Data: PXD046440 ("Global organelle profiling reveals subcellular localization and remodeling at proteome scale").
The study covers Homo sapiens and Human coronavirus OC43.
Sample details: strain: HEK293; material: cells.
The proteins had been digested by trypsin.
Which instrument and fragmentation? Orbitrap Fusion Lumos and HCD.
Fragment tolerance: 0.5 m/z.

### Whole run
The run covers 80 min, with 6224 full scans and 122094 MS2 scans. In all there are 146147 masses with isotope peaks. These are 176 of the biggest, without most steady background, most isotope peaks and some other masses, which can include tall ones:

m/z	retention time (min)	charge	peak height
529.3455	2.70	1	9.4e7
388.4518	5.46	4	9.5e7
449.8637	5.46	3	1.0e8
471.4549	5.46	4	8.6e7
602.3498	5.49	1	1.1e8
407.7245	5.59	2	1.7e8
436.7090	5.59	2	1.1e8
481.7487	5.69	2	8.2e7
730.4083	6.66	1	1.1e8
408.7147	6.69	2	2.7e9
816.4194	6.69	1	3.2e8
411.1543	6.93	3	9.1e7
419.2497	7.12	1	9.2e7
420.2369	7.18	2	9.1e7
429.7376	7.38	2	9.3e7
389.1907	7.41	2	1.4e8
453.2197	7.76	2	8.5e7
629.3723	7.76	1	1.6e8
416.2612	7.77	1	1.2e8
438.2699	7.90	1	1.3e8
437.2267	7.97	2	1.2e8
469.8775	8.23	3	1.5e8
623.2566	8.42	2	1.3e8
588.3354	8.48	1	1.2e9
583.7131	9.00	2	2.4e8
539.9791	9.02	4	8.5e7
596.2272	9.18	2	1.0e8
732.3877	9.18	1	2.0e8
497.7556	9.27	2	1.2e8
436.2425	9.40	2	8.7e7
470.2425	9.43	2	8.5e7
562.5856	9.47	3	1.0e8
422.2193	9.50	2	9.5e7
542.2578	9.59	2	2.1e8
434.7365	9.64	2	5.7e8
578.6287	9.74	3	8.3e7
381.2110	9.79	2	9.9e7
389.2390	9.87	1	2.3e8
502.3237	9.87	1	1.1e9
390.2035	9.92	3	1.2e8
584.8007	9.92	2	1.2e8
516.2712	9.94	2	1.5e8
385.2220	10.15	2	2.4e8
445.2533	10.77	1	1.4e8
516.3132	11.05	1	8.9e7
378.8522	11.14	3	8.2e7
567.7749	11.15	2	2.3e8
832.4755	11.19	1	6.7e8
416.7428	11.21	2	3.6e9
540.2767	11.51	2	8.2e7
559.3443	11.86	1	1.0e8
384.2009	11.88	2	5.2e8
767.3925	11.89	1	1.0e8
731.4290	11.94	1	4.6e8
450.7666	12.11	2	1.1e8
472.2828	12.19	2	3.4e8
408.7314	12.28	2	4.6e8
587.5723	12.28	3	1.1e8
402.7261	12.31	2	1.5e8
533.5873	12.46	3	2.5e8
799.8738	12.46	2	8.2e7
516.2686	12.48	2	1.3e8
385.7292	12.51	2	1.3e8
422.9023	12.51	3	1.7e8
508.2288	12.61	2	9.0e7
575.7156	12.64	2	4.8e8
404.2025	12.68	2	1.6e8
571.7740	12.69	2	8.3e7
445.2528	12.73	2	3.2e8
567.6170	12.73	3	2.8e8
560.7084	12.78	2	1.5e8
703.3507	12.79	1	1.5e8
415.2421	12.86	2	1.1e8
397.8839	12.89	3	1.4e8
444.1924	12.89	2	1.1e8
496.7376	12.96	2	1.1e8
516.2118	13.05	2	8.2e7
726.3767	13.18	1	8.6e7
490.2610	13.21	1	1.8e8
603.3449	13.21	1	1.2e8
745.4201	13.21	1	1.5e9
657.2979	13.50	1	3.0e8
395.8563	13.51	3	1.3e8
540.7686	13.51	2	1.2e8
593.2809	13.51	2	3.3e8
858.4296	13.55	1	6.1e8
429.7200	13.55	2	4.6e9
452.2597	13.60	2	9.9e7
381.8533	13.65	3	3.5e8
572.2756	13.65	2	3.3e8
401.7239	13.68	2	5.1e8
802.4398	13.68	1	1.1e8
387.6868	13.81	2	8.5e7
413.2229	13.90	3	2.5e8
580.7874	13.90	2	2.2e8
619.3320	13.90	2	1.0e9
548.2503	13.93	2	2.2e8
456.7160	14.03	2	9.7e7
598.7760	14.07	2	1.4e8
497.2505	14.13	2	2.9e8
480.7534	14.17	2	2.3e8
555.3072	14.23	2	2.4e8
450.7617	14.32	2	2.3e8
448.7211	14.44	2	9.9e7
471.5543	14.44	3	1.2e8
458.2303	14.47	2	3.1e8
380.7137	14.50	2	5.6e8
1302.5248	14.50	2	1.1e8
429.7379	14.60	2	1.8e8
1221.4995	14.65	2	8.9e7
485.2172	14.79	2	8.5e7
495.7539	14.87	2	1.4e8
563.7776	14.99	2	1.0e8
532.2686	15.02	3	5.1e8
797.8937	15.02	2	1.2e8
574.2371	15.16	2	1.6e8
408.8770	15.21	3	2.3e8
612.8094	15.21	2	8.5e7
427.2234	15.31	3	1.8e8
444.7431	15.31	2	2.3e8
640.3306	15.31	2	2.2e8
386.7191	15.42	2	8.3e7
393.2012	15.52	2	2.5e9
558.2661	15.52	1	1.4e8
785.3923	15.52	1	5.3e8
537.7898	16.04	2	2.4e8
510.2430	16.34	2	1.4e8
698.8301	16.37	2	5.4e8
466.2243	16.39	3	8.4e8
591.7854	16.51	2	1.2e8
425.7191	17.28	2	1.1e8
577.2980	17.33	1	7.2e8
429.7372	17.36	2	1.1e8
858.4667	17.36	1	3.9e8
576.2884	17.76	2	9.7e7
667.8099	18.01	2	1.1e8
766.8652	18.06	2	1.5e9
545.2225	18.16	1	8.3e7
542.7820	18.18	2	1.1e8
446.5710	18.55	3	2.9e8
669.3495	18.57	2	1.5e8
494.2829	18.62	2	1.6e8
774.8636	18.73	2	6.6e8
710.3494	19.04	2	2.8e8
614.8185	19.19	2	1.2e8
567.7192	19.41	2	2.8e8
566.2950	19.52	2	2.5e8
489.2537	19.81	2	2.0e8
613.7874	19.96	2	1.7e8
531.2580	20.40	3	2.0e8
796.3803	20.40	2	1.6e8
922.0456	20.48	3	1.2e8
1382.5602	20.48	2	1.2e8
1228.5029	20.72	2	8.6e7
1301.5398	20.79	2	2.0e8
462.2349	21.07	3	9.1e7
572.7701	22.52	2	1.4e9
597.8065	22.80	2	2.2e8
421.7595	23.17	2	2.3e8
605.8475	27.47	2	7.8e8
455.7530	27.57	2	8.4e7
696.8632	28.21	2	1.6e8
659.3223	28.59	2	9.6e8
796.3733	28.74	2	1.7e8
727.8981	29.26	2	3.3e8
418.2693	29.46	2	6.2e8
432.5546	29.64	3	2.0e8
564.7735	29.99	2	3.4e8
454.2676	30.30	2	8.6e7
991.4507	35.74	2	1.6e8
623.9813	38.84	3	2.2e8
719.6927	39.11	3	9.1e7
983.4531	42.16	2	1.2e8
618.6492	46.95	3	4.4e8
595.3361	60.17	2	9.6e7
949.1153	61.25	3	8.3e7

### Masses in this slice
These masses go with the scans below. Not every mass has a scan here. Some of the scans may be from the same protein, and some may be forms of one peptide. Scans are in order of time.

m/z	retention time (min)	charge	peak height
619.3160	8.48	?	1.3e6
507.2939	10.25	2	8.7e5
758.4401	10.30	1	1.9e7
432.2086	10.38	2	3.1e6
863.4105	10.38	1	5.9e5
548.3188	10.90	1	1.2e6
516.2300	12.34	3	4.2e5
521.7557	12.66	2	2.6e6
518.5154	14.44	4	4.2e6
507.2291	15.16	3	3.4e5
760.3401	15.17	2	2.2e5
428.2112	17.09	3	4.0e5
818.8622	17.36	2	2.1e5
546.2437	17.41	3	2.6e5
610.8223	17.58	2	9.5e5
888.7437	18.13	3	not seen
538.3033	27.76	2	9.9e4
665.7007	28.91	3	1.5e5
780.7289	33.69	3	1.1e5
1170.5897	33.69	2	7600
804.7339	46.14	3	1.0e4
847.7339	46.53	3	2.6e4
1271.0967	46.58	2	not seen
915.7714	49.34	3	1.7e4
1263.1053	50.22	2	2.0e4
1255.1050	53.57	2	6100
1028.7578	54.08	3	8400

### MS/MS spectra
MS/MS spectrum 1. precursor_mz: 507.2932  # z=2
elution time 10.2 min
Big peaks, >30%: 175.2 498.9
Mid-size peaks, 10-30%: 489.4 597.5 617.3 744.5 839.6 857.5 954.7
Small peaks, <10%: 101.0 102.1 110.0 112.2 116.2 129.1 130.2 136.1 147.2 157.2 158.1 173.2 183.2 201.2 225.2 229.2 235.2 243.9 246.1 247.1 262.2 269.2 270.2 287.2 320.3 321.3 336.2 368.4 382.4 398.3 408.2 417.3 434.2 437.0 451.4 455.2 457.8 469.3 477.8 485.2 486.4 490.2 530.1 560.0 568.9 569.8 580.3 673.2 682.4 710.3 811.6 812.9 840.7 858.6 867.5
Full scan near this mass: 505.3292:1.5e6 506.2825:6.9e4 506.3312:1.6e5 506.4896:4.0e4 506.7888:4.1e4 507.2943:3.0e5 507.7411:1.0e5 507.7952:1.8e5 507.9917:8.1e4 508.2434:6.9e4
Identified fragments:
a1 129.1
y1-H2O 157.2
y1 175.2
y2-NH3 287.2
y3 417.3
b4-H2O 451.4
b4 469.3
b5 597.5
y6 744.5
b7 839.6
b7 iso1 840.7
y7 857.5
y7 iso1 858.6
Ranking:
1. RIAQQLER, probability 0.99

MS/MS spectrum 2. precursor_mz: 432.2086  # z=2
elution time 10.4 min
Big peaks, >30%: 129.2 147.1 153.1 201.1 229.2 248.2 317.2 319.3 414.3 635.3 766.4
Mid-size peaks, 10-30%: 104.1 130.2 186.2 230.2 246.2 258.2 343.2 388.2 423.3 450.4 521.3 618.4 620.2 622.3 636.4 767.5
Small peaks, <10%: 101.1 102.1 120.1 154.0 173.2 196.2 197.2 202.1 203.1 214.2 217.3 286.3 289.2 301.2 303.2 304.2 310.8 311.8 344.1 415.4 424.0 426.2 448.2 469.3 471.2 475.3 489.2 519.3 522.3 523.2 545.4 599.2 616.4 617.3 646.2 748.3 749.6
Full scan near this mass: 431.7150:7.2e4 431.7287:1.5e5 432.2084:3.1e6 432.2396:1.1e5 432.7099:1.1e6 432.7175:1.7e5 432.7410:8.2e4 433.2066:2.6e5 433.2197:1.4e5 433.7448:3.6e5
Identified fragments:
imm M 104.1
y1-H2O 129.2
y1 147.1
a2 201.1
b2 229.2
y2 248.2
y3-H2O 301.2
y3 319.3
b3 343.2
b4 414.3
b4 iso1 415.4
precursor-H2O^2 423.3
y4 450.4
y5 521.3
y5 iso1 522.3
b5 545.4
b6-NH3 599.2
b6 616.4
y6-H2O 617.3
y6-NH3 618.4
y6 635.3
y6 iso1 636.4
y7 766.4
y7 iso1 767.5
Ranking:
1. PMNAMATK, probability 0.99

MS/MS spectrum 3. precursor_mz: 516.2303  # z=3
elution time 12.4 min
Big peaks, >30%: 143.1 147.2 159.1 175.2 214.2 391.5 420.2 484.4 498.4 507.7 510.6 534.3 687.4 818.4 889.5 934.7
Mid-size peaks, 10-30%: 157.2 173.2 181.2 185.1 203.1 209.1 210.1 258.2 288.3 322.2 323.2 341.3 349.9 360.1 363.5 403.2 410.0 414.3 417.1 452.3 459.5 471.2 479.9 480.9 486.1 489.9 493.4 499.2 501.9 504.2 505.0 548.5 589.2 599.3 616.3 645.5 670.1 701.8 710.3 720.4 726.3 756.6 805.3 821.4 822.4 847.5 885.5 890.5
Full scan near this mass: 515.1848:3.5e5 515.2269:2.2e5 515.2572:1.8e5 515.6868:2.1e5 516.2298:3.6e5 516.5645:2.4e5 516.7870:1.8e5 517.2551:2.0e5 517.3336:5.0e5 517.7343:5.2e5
Identified fragments:
y1-H2O 157.2
imm W 159.1
y1 175.2
a2 181.2
b2 209.1
b3 323.2
b7^2 414.3
y4 420.2
b4 452.3
y8^2 479.9
b8-H2O^2 498.4
b8^2 507.7
precursor-H2O^3 510.6
y5 534.3
y9^2 548.5
b5 589.2
y11^2 670.1
y6 720.4
b6 726.3
y7 821.4
Ranking:
1. [-17.0265]-QPNEHHTWNGTSR, probability 0.99

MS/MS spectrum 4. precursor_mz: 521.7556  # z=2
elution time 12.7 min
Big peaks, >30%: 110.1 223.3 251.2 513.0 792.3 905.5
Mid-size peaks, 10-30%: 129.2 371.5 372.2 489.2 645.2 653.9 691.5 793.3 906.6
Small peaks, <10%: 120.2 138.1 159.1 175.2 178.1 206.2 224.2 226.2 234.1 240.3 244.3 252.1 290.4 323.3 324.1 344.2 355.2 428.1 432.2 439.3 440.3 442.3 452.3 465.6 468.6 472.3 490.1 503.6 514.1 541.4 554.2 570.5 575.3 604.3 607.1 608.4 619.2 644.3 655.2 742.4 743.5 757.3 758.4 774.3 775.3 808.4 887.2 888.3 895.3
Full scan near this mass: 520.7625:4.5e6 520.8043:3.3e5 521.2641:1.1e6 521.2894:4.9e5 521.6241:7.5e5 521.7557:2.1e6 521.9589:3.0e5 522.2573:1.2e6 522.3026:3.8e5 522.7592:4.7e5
Identified fragments:
imm W 159.1
y1 175.2
a2 223.3
b2 251.2
y2-NH3 344.2
b4 439.3
y3-NH3 472.3
y3 489.2
y3 iso1 490.1
precursor-H2O^2 513.0
b5 554.2
y4 604.3
y5 691.5
y6-H2O 774.3
y6 792.3
y6 iso1 793.3
y7 905.5
y7 iso1 906.6
Ranking:
1. HLTSDQWR, probability 0.99

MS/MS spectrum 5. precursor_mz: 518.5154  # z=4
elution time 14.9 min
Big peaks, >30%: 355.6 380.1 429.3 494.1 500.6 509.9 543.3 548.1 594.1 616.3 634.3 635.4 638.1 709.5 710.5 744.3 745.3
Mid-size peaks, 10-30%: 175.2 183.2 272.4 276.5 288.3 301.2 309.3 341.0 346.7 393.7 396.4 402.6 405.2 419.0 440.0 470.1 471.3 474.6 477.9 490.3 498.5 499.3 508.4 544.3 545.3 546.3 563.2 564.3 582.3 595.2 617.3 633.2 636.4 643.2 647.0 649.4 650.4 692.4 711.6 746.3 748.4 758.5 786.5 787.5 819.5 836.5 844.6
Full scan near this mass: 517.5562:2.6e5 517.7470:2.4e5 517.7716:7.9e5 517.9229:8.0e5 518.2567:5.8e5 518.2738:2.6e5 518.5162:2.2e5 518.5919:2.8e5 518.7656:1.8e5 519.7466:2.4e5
Identified fragments:
y1 175.2
y3 405.2
y5 634.3
y14^2 786.5
y7 819.5
Ranking:
1. IATITTTHTPSQQGTQETR, probability 0.95

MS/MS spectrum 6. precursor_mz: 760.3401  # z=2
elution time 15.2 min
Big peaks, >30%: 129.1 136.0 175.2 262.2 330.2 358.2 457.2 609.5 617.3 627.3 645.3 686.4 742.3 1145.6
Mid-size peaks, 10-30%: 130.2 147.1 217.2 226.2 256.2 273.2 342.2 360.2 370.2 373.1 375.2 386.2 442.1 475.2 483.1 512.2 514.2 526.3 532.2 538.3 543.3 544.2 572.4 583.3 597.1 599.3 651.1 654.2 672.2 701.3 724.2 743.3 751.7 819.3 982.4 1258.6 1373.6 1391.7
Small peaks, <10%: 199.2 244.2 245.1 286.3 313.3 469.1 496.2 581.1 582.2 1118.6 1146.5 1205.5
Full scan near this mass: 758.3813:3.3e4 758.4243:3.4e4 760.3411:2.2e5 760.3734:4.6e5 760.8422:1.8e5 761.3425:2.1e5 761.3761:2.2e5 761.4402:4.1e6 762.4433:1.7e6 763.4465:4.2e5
Identified fragments:
y1-H2O 129.1
imm Y 136.0
y1 147.1
y2-H2O 244.2
y2 262.2
y3 375.2
b5-NH3 514.2
y4 538.3
y5 701.3
precursor-H2O^2 751.7
b7 819.3
b8 982.4
y8 1118.6
b9 1145.6
b9 iso1 1146.5
y9 1205.5
b10 1258.6
b11 1373.6
y11 1391.7
Ranking:
1. KGESEC[+57.0215]QYYIDK, probability 0.99

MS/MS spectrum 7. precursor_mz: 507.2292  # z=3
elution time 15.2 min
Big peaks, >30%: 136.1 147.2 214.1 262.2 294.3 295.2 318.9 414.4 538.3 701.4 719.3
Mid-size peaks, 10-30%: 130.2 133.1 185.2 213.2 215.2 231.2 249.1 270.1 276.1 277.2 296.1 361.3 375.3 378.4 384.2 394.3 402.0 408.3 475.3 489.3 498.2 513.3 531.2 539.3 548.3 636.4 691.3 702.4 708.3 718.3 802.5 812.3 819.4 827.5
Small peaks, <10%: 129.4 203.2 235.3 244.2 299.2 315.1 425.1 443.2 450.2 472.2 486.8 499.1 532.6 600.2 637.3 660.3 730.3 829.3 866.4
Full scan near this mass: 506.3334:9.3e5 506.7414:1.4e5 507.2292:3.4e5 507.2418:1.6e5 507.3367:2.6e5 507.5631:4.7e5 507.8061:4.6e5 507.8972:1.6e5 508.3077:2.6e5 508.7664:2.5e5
Same neutral mass as scan 6, at another charge and at about the same time. The peaks in common include that scan's b7, y1, y2, y3, y4 and y5.
Identified fragments:
y1-NH3 130.2
imm Y 136.1
y1 147.2
y2-H2O 244.2
y2 262.2
b3 315.1
y3 375.3
b5-H2O 513.3
b5 531.2
y4 538.3
b6 691.3
y5 701.4
y5 iso1 702.4
b7 819.4
Ranking:
1. KGESEC[+57.0215]QYYIDK, probability 0.99

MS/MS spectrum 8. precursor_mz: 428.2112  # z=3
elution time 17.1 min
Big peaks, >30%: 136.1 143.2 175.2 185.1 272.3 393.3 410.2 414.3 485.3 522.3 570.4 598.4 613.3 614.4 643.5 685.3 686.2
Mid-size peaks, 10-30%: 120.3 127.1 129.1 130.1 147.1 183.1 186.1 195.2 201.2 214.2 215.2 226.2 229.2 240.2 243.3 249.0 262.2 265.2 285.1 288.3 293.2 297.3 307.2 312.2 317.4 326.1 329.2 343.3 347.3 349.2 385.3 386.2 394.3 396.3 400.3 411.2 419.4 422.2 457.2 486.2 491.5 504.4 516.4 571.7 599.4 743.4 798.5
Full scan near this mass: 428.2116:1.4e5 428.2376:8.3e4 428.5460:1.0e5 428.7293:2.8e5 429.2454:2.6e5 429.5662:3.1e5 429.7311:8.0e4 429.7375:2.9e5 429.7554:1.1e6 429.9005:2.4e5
Identified fragments:
a1 129.1
imm Y 136.1
b2^2 143.2
y1 175.2
b4^2 243.3
y2 262.2
b2 285.1
y5^2 343.3
y3 393.3
y3 iso1 394.3
b3 414.3
b4 485.3
b4 iso1 486.2
y4 522.3
b5 598.4
b5 iso1 599.4
y5 685.3
y5 iso1 686.2
b6-H2O 743.4
y6 798.5
Ranking:
1. RQEAIYEMSR, probability 0.99

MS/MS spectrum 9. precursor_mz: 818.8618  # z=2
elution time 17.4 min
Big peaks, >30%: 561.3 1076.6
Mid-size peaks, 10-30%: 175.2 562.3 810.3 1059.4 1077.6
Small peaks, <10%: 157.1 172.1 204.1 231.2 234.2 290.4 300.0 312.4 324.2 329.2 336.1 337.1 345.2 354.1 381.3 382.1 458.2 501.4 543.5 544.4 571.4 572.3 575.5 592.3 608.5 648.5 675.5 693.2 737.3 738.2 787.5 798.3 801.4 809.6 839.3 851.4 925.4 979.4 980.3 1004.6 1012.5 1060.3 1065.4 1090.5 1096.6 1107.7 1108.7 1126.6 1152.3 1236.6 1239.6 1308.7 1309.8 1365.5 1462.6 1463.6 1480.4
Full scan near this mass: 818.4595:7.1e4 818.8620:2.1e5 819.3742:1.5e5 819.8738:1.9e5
Identified fragments:
y1-H2O 157.1
y1 175.2
y2 290.4
b3 329.2
a6 or y5-NH3 544.4
y5 561.3
y5 iso1 562.3
b6 572.3
b8 798.3
y7 839.3
b10-NH3 1059.4
b10-NH3 iso1 1060.3
y9 1065.4
b10 1076.6
b10 iso1 1077.6
y12 1308.7
y12 iso1 1309.8
Ranking:
1. RGDGSVPEYDPSSDR, probability 0.99

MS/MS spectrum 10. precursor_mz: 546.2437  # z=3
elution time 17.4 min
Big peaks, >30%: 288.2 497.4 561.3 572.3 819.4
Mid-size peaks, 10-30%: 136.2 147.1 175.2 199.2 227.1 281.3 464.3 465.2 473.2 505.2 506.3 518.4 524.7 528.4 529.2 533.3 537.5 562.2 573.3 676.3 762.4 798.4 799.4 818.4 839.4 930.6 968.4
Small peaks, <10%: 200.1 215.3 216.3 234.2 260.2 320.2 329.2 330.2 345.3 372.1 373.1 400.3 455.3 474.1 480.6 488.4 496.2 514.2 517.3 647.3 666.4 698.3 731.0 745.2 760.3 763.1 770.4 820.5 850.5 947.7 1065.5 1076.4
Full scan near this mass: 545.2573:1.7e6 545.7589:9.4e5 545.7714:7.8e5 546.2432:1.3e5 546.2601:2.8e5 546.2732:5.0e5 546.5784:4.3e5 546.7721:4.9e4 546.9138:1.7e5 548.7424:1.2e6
Same neutral mass as scan 9, in a different charge state and at about the same time. The peaks in common include scan 9's b3, b6, b8, b10, y1, y5, y7 and y9.
Identified fragments:
imm Y 136.2
y1 175.2
y5^2 281.3
b3 329.2
b5-H2O 455.3
y4 464.3
b5 473.2
b5 iso1 474.1
y9^2 533.3
y5 561.3
y5 iso1 562.2
b6 572.3
b6 iso1 573.3
y6 676.3
b8 798.4
b8 iso1 799.4
y7 839.4
y8 968.4
y9 1065.5
b10 1076.4
Ranking:
1. RGDGSVPEYDPSSDR, probability 0.99

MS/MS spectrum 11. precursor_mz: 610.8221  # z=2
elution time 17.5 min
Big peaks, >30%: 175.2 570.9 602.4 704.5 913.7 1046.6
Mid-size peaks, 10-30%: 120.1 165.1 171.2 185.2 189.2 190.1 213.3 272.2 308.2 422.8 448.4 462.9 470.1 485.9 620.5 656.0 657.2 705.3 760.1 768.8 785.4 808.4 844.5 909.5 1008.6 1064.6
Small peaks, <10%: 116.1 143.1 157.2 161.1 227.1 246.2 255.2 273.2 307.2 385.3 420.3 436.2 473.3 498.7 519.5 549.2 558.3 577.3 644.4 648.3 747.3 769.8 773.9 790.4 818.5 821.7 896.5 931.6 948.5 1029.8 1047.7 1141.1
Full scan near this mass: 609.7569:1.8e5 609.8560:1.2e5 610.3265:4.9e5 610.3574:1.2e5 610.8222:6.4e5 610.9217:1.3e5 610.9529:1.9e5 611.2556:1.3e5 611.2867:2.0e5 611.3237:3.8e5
Identified fragments:
y1-H2O 157.2
y1 175.2
y2-H2O 272.2
y3-H2O 385.3
a3 420.3
b3 448.4
b4 577.3
y5 644.4
a6 790.4
b6 818.5
b7 931.6
b8 1046.6
b8 iso1 1047.7
y8 1064.6
Ranking:
1. RYQEQLLDR, probability 0.99

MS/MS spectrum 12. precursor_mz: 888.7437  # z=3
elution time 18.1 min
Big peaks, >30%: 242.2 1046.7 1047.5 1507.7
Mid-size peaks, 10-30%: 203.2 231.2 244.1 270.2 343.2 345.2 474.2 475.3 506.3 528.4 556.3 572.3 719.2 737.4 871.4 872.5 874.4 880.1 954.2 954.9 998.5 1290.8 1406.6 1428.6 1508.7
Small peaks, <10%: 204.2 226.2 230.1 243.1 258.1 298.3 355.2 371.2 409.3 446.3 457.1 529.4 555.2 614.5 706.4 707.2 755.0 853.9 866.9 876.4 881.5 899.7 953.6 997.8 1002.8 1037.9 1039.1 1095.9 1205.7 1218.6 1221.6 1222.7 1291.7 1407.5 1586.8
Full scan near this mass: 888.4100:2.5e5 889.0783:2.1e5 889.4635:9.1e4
Identified fragments:
y3^2 or a2 203.2
b2 231.2
y2-H2O 258.1
b3 345.2
a4 446.3
b4-NH3 457.1
b4 474.2
y4 506.3
b5-H2O or b16^3 555.2
b5-NH3 556.3
y6 706.4
y8 874.4
y18^2 954.9
y19^2 997.8
y20^2 1046.7
y21^2 1095.9
b12-H2O 1218.6
y13 1428.6
Ranking:
1. TENEVPSPASSHHSSN[+0.9840]QPASLTEEK, probability 0.70
2. TENEVPSPASSHHSSNQ[+0.9840]PASLTEEK, probability 0.25
These differ only in where the modification sits.

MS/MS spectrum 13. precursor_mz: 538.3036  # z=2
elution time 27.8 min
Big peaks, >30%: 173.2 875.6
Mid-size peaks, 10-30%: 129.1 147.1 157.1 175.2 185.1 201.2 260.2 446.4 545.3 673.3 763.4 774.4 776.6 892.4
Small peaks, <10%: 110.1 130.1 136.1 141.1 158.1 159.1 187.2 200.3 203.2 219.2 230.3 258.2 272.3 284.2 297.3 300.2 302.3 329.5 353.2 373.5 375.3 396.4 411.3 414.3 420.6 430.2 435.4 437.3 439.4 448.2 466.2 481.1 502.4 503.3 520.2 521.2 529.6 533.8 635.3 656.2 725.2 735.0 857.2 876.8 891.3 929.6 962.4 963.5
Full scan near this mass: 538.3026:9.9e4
Identified fragments:
y1-H2O 129.1
y1 147.1
a2 173.2
b2 201.2
y2 260.2
b3-H2O 284.2
b3 302.3
y3 375.3
y4 446.4
a5 503.3
precursor-H2O^2 529.6
y5 545.3
y6 673.3
y7 774.4
y8 875.6
b9 929.6
Ranking:
1. SLTTQVADLK, probability 0.99

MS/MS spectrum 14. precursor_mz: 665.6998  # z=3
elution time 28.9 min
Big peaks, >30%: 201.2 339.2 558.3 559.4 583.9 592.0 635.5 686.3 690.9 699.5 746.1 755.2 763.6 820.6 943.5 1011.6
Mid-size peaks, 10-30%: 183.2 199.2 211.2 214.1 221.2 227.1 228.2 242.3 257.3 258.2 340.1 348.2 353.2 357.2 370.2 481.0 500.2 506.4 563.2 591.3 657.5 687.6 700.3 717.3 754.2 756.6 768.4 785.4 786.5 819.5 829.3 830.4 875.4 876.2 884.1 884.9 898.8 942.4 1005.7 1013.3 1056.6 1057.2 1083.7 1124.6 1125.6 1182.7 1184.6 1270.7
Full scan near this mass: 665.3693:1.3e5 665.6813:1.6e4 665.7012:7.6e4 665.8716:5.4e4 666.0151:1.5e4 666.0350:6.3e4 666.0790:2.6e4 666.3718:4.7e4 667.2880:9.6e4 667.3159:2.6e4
Identified fragments:
a2 201.2
b2-H2O 211.2
b3-H2O 339.2
b3 357.2
y6 558.3
y11^2 563.2
y12^2 591.3
y7 686.3
y14^2 699.5
y15^2 763.6
b14^2 or y8-NH3 768.4
y8 785.4
y17^2 884.1
y9 898.8
y11 1124.6
Ranking:
1. EVQLQQ[+0.9840]SGPELVKPGASVK, probability 0.30
2. EVQLQ[+0.9840]QSGPELVKPGASVK, probability 0.05
3. another sequence or form, probability 0.65
These differ only in where the modification sits.

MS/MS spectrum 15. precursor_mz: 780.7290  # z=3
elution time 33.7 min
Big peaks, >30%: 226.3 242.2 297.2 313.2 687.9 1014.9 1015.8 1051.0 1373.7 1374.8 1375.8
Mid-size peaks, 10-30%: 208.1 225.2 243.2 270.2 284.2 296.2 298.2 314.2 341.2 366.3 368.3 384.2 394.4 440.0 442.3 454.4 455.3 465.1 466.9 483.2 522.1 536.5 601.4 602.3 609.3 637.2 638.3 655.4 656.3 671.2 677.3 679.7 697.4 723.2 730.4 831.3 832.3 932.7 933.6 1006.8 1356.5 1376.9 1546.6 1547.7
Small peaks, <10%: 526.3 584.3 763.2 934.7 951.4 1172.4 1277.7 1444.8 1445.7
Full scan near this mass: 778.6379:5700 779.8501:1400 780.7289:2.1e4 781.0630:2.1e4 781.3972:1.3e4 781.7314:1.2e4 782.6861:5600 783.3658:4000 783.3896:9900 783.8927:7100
Identified fragments:
b2-NH3 225.2
b2 242.2
y2 284.2
b3-NH3 296.2
b3 313.2
y4 454.4
y8^2 466.9
y5-NH3 584.3
y5 601.4
b6 609.3
y13^2 723.2
y6 730.4
y8 932.7
y8 iso1 933.6
y19^2 1014.9
y12 1373.7
y13 1444.8
y13 iso1 1445.7
Ranking:
1. LQAPQASVTAPSEQTTEFGIHK, probability 0.99

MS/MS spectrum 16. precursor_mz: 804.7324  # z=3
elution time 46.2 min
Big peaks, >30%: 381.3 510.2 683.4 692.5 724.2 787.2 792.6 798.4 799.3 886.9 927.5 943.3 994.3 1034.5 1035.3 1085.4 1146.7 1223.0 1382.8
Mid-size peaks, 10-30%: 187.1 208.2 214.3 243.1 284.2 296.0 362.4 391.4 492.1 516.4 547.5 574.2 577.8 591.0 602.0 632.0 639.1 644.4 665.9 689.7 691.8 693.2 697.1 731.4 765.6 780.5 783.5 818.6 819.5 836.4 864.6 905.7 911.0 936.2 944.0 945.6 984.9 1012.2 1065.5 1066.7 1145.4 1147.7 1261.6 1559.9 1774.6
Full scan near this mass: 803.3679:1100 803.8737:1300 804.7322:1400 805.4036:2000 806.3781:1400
Identified fragments:
b2-H2O 208.2
b5-NH3 510.2
y5-H2O 574.2
y10-H2O^2 577.8
b12^2 689.7
y12^2 692.5
b13-NH3^2 or b13-H2O^2 731.4
b8-H2O 864.6
y15^2 886.9
b16^2 911.0
y16^2 943.3
y17^2 994.3
Ranking:
1. QPSLTLELFPNHTDNLNSSQ[+0.9840]R, probability 0.35
2. QPSLTLELFPNHTDN[+0.9840]LNSSQR, probability 0.10
3. QPSLTLELFPNHTDNLN[+0.9840]SSQR, probability 0.10
4. QPSLTLELFPN[+0.9840]HTDNLNSSQR, probability 0.10
5. another sequence or form, probability 0.35
These differ only in where the modification sits.

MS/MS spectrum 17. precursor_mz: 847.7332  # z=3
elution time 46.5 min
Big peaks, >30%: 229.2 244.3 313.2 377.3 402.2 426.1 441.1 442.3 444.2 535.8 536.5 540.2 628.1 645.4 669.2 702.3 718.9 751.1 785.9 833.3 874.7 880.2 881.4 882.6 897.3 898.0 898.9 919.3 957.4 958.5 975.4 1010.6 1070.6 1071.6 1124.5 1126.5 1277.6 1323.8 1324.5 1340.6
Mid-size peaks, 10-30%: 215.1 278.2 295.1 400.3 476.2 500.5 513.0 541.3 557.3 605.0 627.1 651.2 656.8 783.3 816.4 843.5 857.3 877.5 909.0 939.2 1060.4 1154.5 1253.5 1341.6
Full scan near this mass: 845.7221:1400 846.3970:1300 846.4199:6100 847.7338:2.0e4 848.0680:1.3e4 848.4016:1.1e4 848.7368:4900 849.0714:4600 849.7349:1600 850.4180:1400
Identified fragments:
y3 441.1
b11-H2O^2 535.8
y4 540.2
y5-H2O 651.2
y5 669.2
b7 702.3
y6 783.3
b9-NH3 857.3
b17^2 880.2
y7 897.3
b10 975.4
y8 1010.6
y9 1124.5
y10 1253.5
y11 1340.6
y11 iso1 1341.6
Ranking:
1. VANC[+57.0215]SLGTATIISENLNNEVM[+15.9949]M[+15.9949]K, probability 0.99

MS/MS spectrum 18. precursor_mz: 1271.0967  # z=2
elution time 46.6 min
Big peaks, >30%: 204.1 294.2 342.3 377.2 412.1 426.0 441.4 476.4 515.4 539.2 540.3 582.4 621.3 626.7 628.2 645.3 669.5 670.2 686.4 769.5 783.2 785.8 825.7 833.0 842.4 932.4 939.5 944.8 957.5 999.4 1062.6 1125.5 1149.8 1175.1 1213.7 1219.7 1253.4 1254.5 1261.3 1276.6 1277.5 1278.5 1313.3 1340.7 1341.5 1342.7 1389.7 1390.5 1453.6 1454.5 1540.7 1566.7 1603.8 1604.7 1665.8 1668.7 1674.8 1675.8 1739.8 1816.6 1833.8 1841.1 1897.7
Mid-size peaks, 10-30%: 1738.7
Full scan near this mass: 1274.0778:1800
Same neutral mass as scan 17, at another charge and at about the same time. Recurring here: scan 17's y3, y5, y6, y10 and y11.
Identified fragments:
y2 294.2
y3 441.4
b6 645.3
y5 669.5
y6 783.2
b10-H2O 957.5
y10 1253.4
y11 1340.7
y11 iso1 1341.5
y12 1453.6
y13 1566.7
y15 1738.7
Ranking:
1. VANC[+57.0215]SLGTATIISENLNNEVM[+15.9949]M[+15.9949]K, probability 0.99

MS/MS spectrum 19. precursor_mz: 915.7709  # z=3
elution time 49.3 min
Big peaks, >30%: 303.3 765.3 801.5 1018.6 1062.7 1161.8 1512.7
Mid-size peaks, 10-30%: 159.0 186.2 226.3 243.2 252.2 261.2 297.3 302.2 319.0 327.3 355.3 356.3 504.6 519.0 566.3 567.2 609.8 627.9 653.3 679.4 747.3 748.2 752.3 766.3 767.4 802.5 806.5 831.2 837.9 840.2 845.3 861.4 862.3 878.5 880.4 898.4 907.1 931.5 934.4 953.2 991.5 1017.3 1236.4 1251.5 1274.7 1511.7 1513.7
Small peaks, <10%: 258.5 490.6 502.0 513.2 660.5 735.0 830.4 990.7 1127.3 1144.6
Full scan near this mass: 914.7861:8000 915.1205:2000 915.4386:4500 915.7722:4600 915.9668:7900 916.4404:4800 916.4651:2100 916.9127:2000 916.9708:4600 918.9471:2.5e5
Identified fragments:
b2 252.2
b5 566.3
b5 iso1 567.2
b6 679.4
b13^2 or y13-H2O^2 747.3
y7 801.5
y7 iso1 802.5
b8-H2O 861.4
y9 1017.3
y11 1251.5
y13 1511.7
Ranking:
1. NHNSLLSLPQEPYSFSEPAQQAMR at M+1, probability 0.35
2. NHNSLLSLPQEPYSFSEPAQQ[+0.9840]AMR, probability 0.25
3. NHNSLLSLPQEPYSFSEPAQ[+0.9840]QAMR, probability 0.25
4. another sequence or form, probability 0.15

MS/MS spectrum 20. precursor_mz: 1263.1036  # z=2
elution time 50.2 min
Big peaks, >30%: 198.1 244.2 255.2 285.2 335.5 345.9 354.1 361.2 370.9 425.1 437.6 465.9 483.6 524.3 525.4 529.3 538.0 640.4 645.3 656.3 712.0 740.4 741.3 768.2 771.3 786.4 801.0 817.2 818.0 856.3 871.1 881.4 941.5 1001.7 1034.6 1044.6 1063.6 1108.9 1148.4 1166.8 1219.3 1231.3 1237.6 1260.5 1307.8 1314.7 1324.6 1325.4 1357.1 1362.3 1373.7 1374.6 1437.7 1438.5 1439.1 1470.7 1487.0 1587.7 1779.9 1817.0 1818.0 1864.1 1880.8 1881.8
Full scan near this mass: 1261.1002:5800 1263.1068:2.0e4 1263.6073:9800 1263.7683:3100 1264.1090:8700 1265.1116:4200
Identified fragments:
b3 285.2
y3 425.1
y4 524.3
b6 645.3
b8-NH3 786.4
y7 881.4
y10 1237.6
y11 1324.6
y11 iso1 1325.4
y12 1437.7
y17 1880.8
y17 iso1 1881.8
Ranking:
1. VANC[+57.0215]SLGTATIISENLNNEVMM[+15.9949]K, probability 0.45
2. VANC[+57.0215]SLGTATIISENLNNEVM[+15.9949]MK, probability 0.45
These differ only in where the modification sits.

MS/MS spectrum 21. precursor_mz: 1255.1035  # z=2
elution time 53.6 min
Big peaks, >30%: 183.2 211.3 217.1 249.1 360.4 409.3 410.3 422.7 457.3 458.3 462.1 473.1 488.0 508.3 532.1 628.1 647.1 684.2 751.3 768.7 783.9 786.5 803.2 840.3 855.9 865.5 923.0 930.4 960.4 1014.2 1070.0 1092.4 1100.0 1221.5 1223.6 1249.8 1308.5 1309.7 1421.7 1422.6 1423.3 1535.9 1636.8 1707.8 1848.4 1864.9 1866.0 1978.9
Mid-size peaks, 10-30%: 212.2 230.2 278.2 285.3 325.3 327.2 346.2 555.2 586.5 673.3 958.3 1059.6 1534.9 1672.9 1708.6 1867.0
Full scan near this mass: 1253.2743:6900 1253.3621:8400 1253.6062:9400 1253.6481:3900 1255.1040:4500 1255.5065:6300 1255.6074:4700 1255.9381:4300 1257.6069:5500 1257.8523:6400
Relative to scan 17, the neutral mass is about 31.99 Da lighter. Moved by the same mass: scan 17's y3 to 409.3, y4 to 508.3, y6 to 751.3, y7 to 865.5, y9 to 1092.4.
Identified fragments:
y2 278.2
b3 285.3
y3 409.3
y4 508.3
b5 532.1
y6 751.3
b8 803.2
y7 865.5
b10-NH3 958.3
y9 1092.4
y10 1221.5
y11 1308.5
y12 1421.7
y12 iso1 1422.6
y13 1534.9
y13 iso1 1535.9
y17 1864.9
y17 iso1 1866.0
Ranking:
1. VANC[+57.0215]SLGTATIISENLNNEVMMK, probability 0.99

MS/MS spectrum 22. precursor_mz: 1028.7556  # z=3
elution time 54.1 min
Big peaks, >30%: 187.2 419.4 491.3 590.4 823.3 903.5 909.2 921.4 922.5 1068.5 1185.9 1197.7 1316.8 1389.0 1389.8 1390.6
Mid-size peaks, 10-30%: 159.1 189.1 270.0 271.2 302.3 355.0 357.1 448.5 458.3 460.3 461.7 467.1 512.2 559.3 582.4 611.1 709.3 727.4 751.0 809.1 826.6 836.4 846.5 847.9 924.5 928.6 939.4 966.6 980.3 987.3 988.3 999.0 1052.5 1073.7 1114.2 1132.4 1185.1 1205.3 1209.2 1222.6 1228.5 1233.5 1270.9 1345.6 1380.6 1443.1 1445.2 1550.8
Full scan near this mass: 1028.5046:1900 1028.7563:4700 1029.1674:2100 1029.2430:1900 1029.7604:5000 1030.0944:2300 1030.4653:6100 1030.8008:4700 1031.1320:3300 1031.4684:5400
Identified fragments:
b5 491.3
y6 709.3
y8 921.4
y8 iso1 922.5
b9 939.4
y17^2 980.3
y9 1068.5
y19^2 or b20-H2O^2 1073.7
y10 1197.7
b12-NH3 1222.6
Ranking:
1. GSQMSTDTMVSNPMFDASEFPDNYEAGR, probability 0.90

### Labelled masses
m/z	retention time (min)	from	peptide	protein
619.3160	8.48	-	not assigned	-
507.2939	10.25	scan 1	RIAQQLER	CHMP6
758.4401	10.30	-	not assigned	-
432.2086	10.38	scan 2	PMNAMATK	RAB11FIP1
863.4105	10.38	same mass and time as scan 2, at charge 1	PMNAMATK	RAB11FIP1
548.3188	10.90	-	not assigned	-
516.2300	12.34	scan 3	[-17.0265]-QPNEHHTWNGTSR	MAGI1
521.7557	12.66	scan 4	HLTSDQWR	-
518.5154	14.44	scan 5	IATITTTHTPSQQGTQETR	MAGI1
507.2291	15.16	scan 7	KGESEC[+57.0215]QYYIDK	NET1
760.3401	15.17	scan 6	KGESEC[+57.0215]QYYIDK	NET1
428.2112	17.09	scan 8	RQEAIYEMSR	NET1
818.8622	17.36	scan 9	RGDGSVPEYDPSSDR	MAGI1
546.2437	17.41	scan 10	RGDGSVPEYDPSSDR	MAGI1
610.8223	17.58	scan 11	RYQEQLLDR	CHMP6
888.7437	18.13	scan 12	TENEVPSPASSHHSSN[+0.9840]QPASLTEEK (site uncertain)	MAGI1
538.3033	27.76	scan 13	SLTTQVADLK	OFD1
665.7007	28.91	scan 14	EVQLQQ[+0.9840]SGPELVKPGASVK (only a guess)	-
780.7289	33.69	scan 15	LQAPQASVTAPSEQTTEFGIHK	RAB11FIP1
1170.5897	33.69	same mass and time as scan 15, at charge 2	LQAPQASVTAPSEQTTEFGIHK	RAB11FIP1
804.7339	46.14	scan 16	QPSLTLELFPNHTDNLNSSQ[+0.9840]R (only a guess)	RALGAPB, if the peptide is right
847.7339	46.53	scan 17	VANC[+57.0215]SLGTATIISENLNNEVM[+15.9949]M[+15.9949]K	RAB11FIP1
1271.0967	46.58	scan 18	VANC[+57.0215]SLGTATIISENLNNEVM[+15.9949]M[+15.9949]K	RAB11FIP1
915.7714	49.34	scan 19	NHNSLLSLPQEPYSFSEPAQQAMR at M+1 (modification uncertain)	GAA
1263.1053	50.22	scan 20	VANC[+57.0215]SLGTATIISENLNNEVMM[+15.9949]K (site uncertain)	RAB11FIP1
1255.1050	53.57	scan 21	VANC[+57.0215]SLGTATIISENLNNEVMMK	RAB11FIP1
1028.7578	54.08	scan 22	GSQMSTDTMVSNPMFDASEFPDNYEAGR	RALGAPB

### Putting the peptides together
- Scans 1 and 11: 2 peptides of Charged multivesicular body protein 6 (CHMP6, Q96FZ7). These scans cover residues 36-43 and 68-76 of its 201 residues.
- Scans 2, 15, 17, 18, 20 and 21: 3 peptides of Rab11 family-interacting protein 1 (RAB11FIP1, Q6WKZ4). These scans cover residues 1032-1053 and 1181-1211 of its 1283 residues.
- Scans 3, 5, 9, 10 and 12: 4 peptides of Membrane-associated guanylate kinase, WW and PDZ domain-containing protein 1 (MAGI1, Q96QZ7). These scans cover residues 932-956, 1108-1126, 1232-1246 and 1304-1316 of its 1491 residues.
- Scans 6, 7 and 8: 2 peptides of Neuroepithelial cell-transforming gene 1 protein (NET1, Q7Z628). These scans cover residues 175-184 and 357-368 of its 596 residues.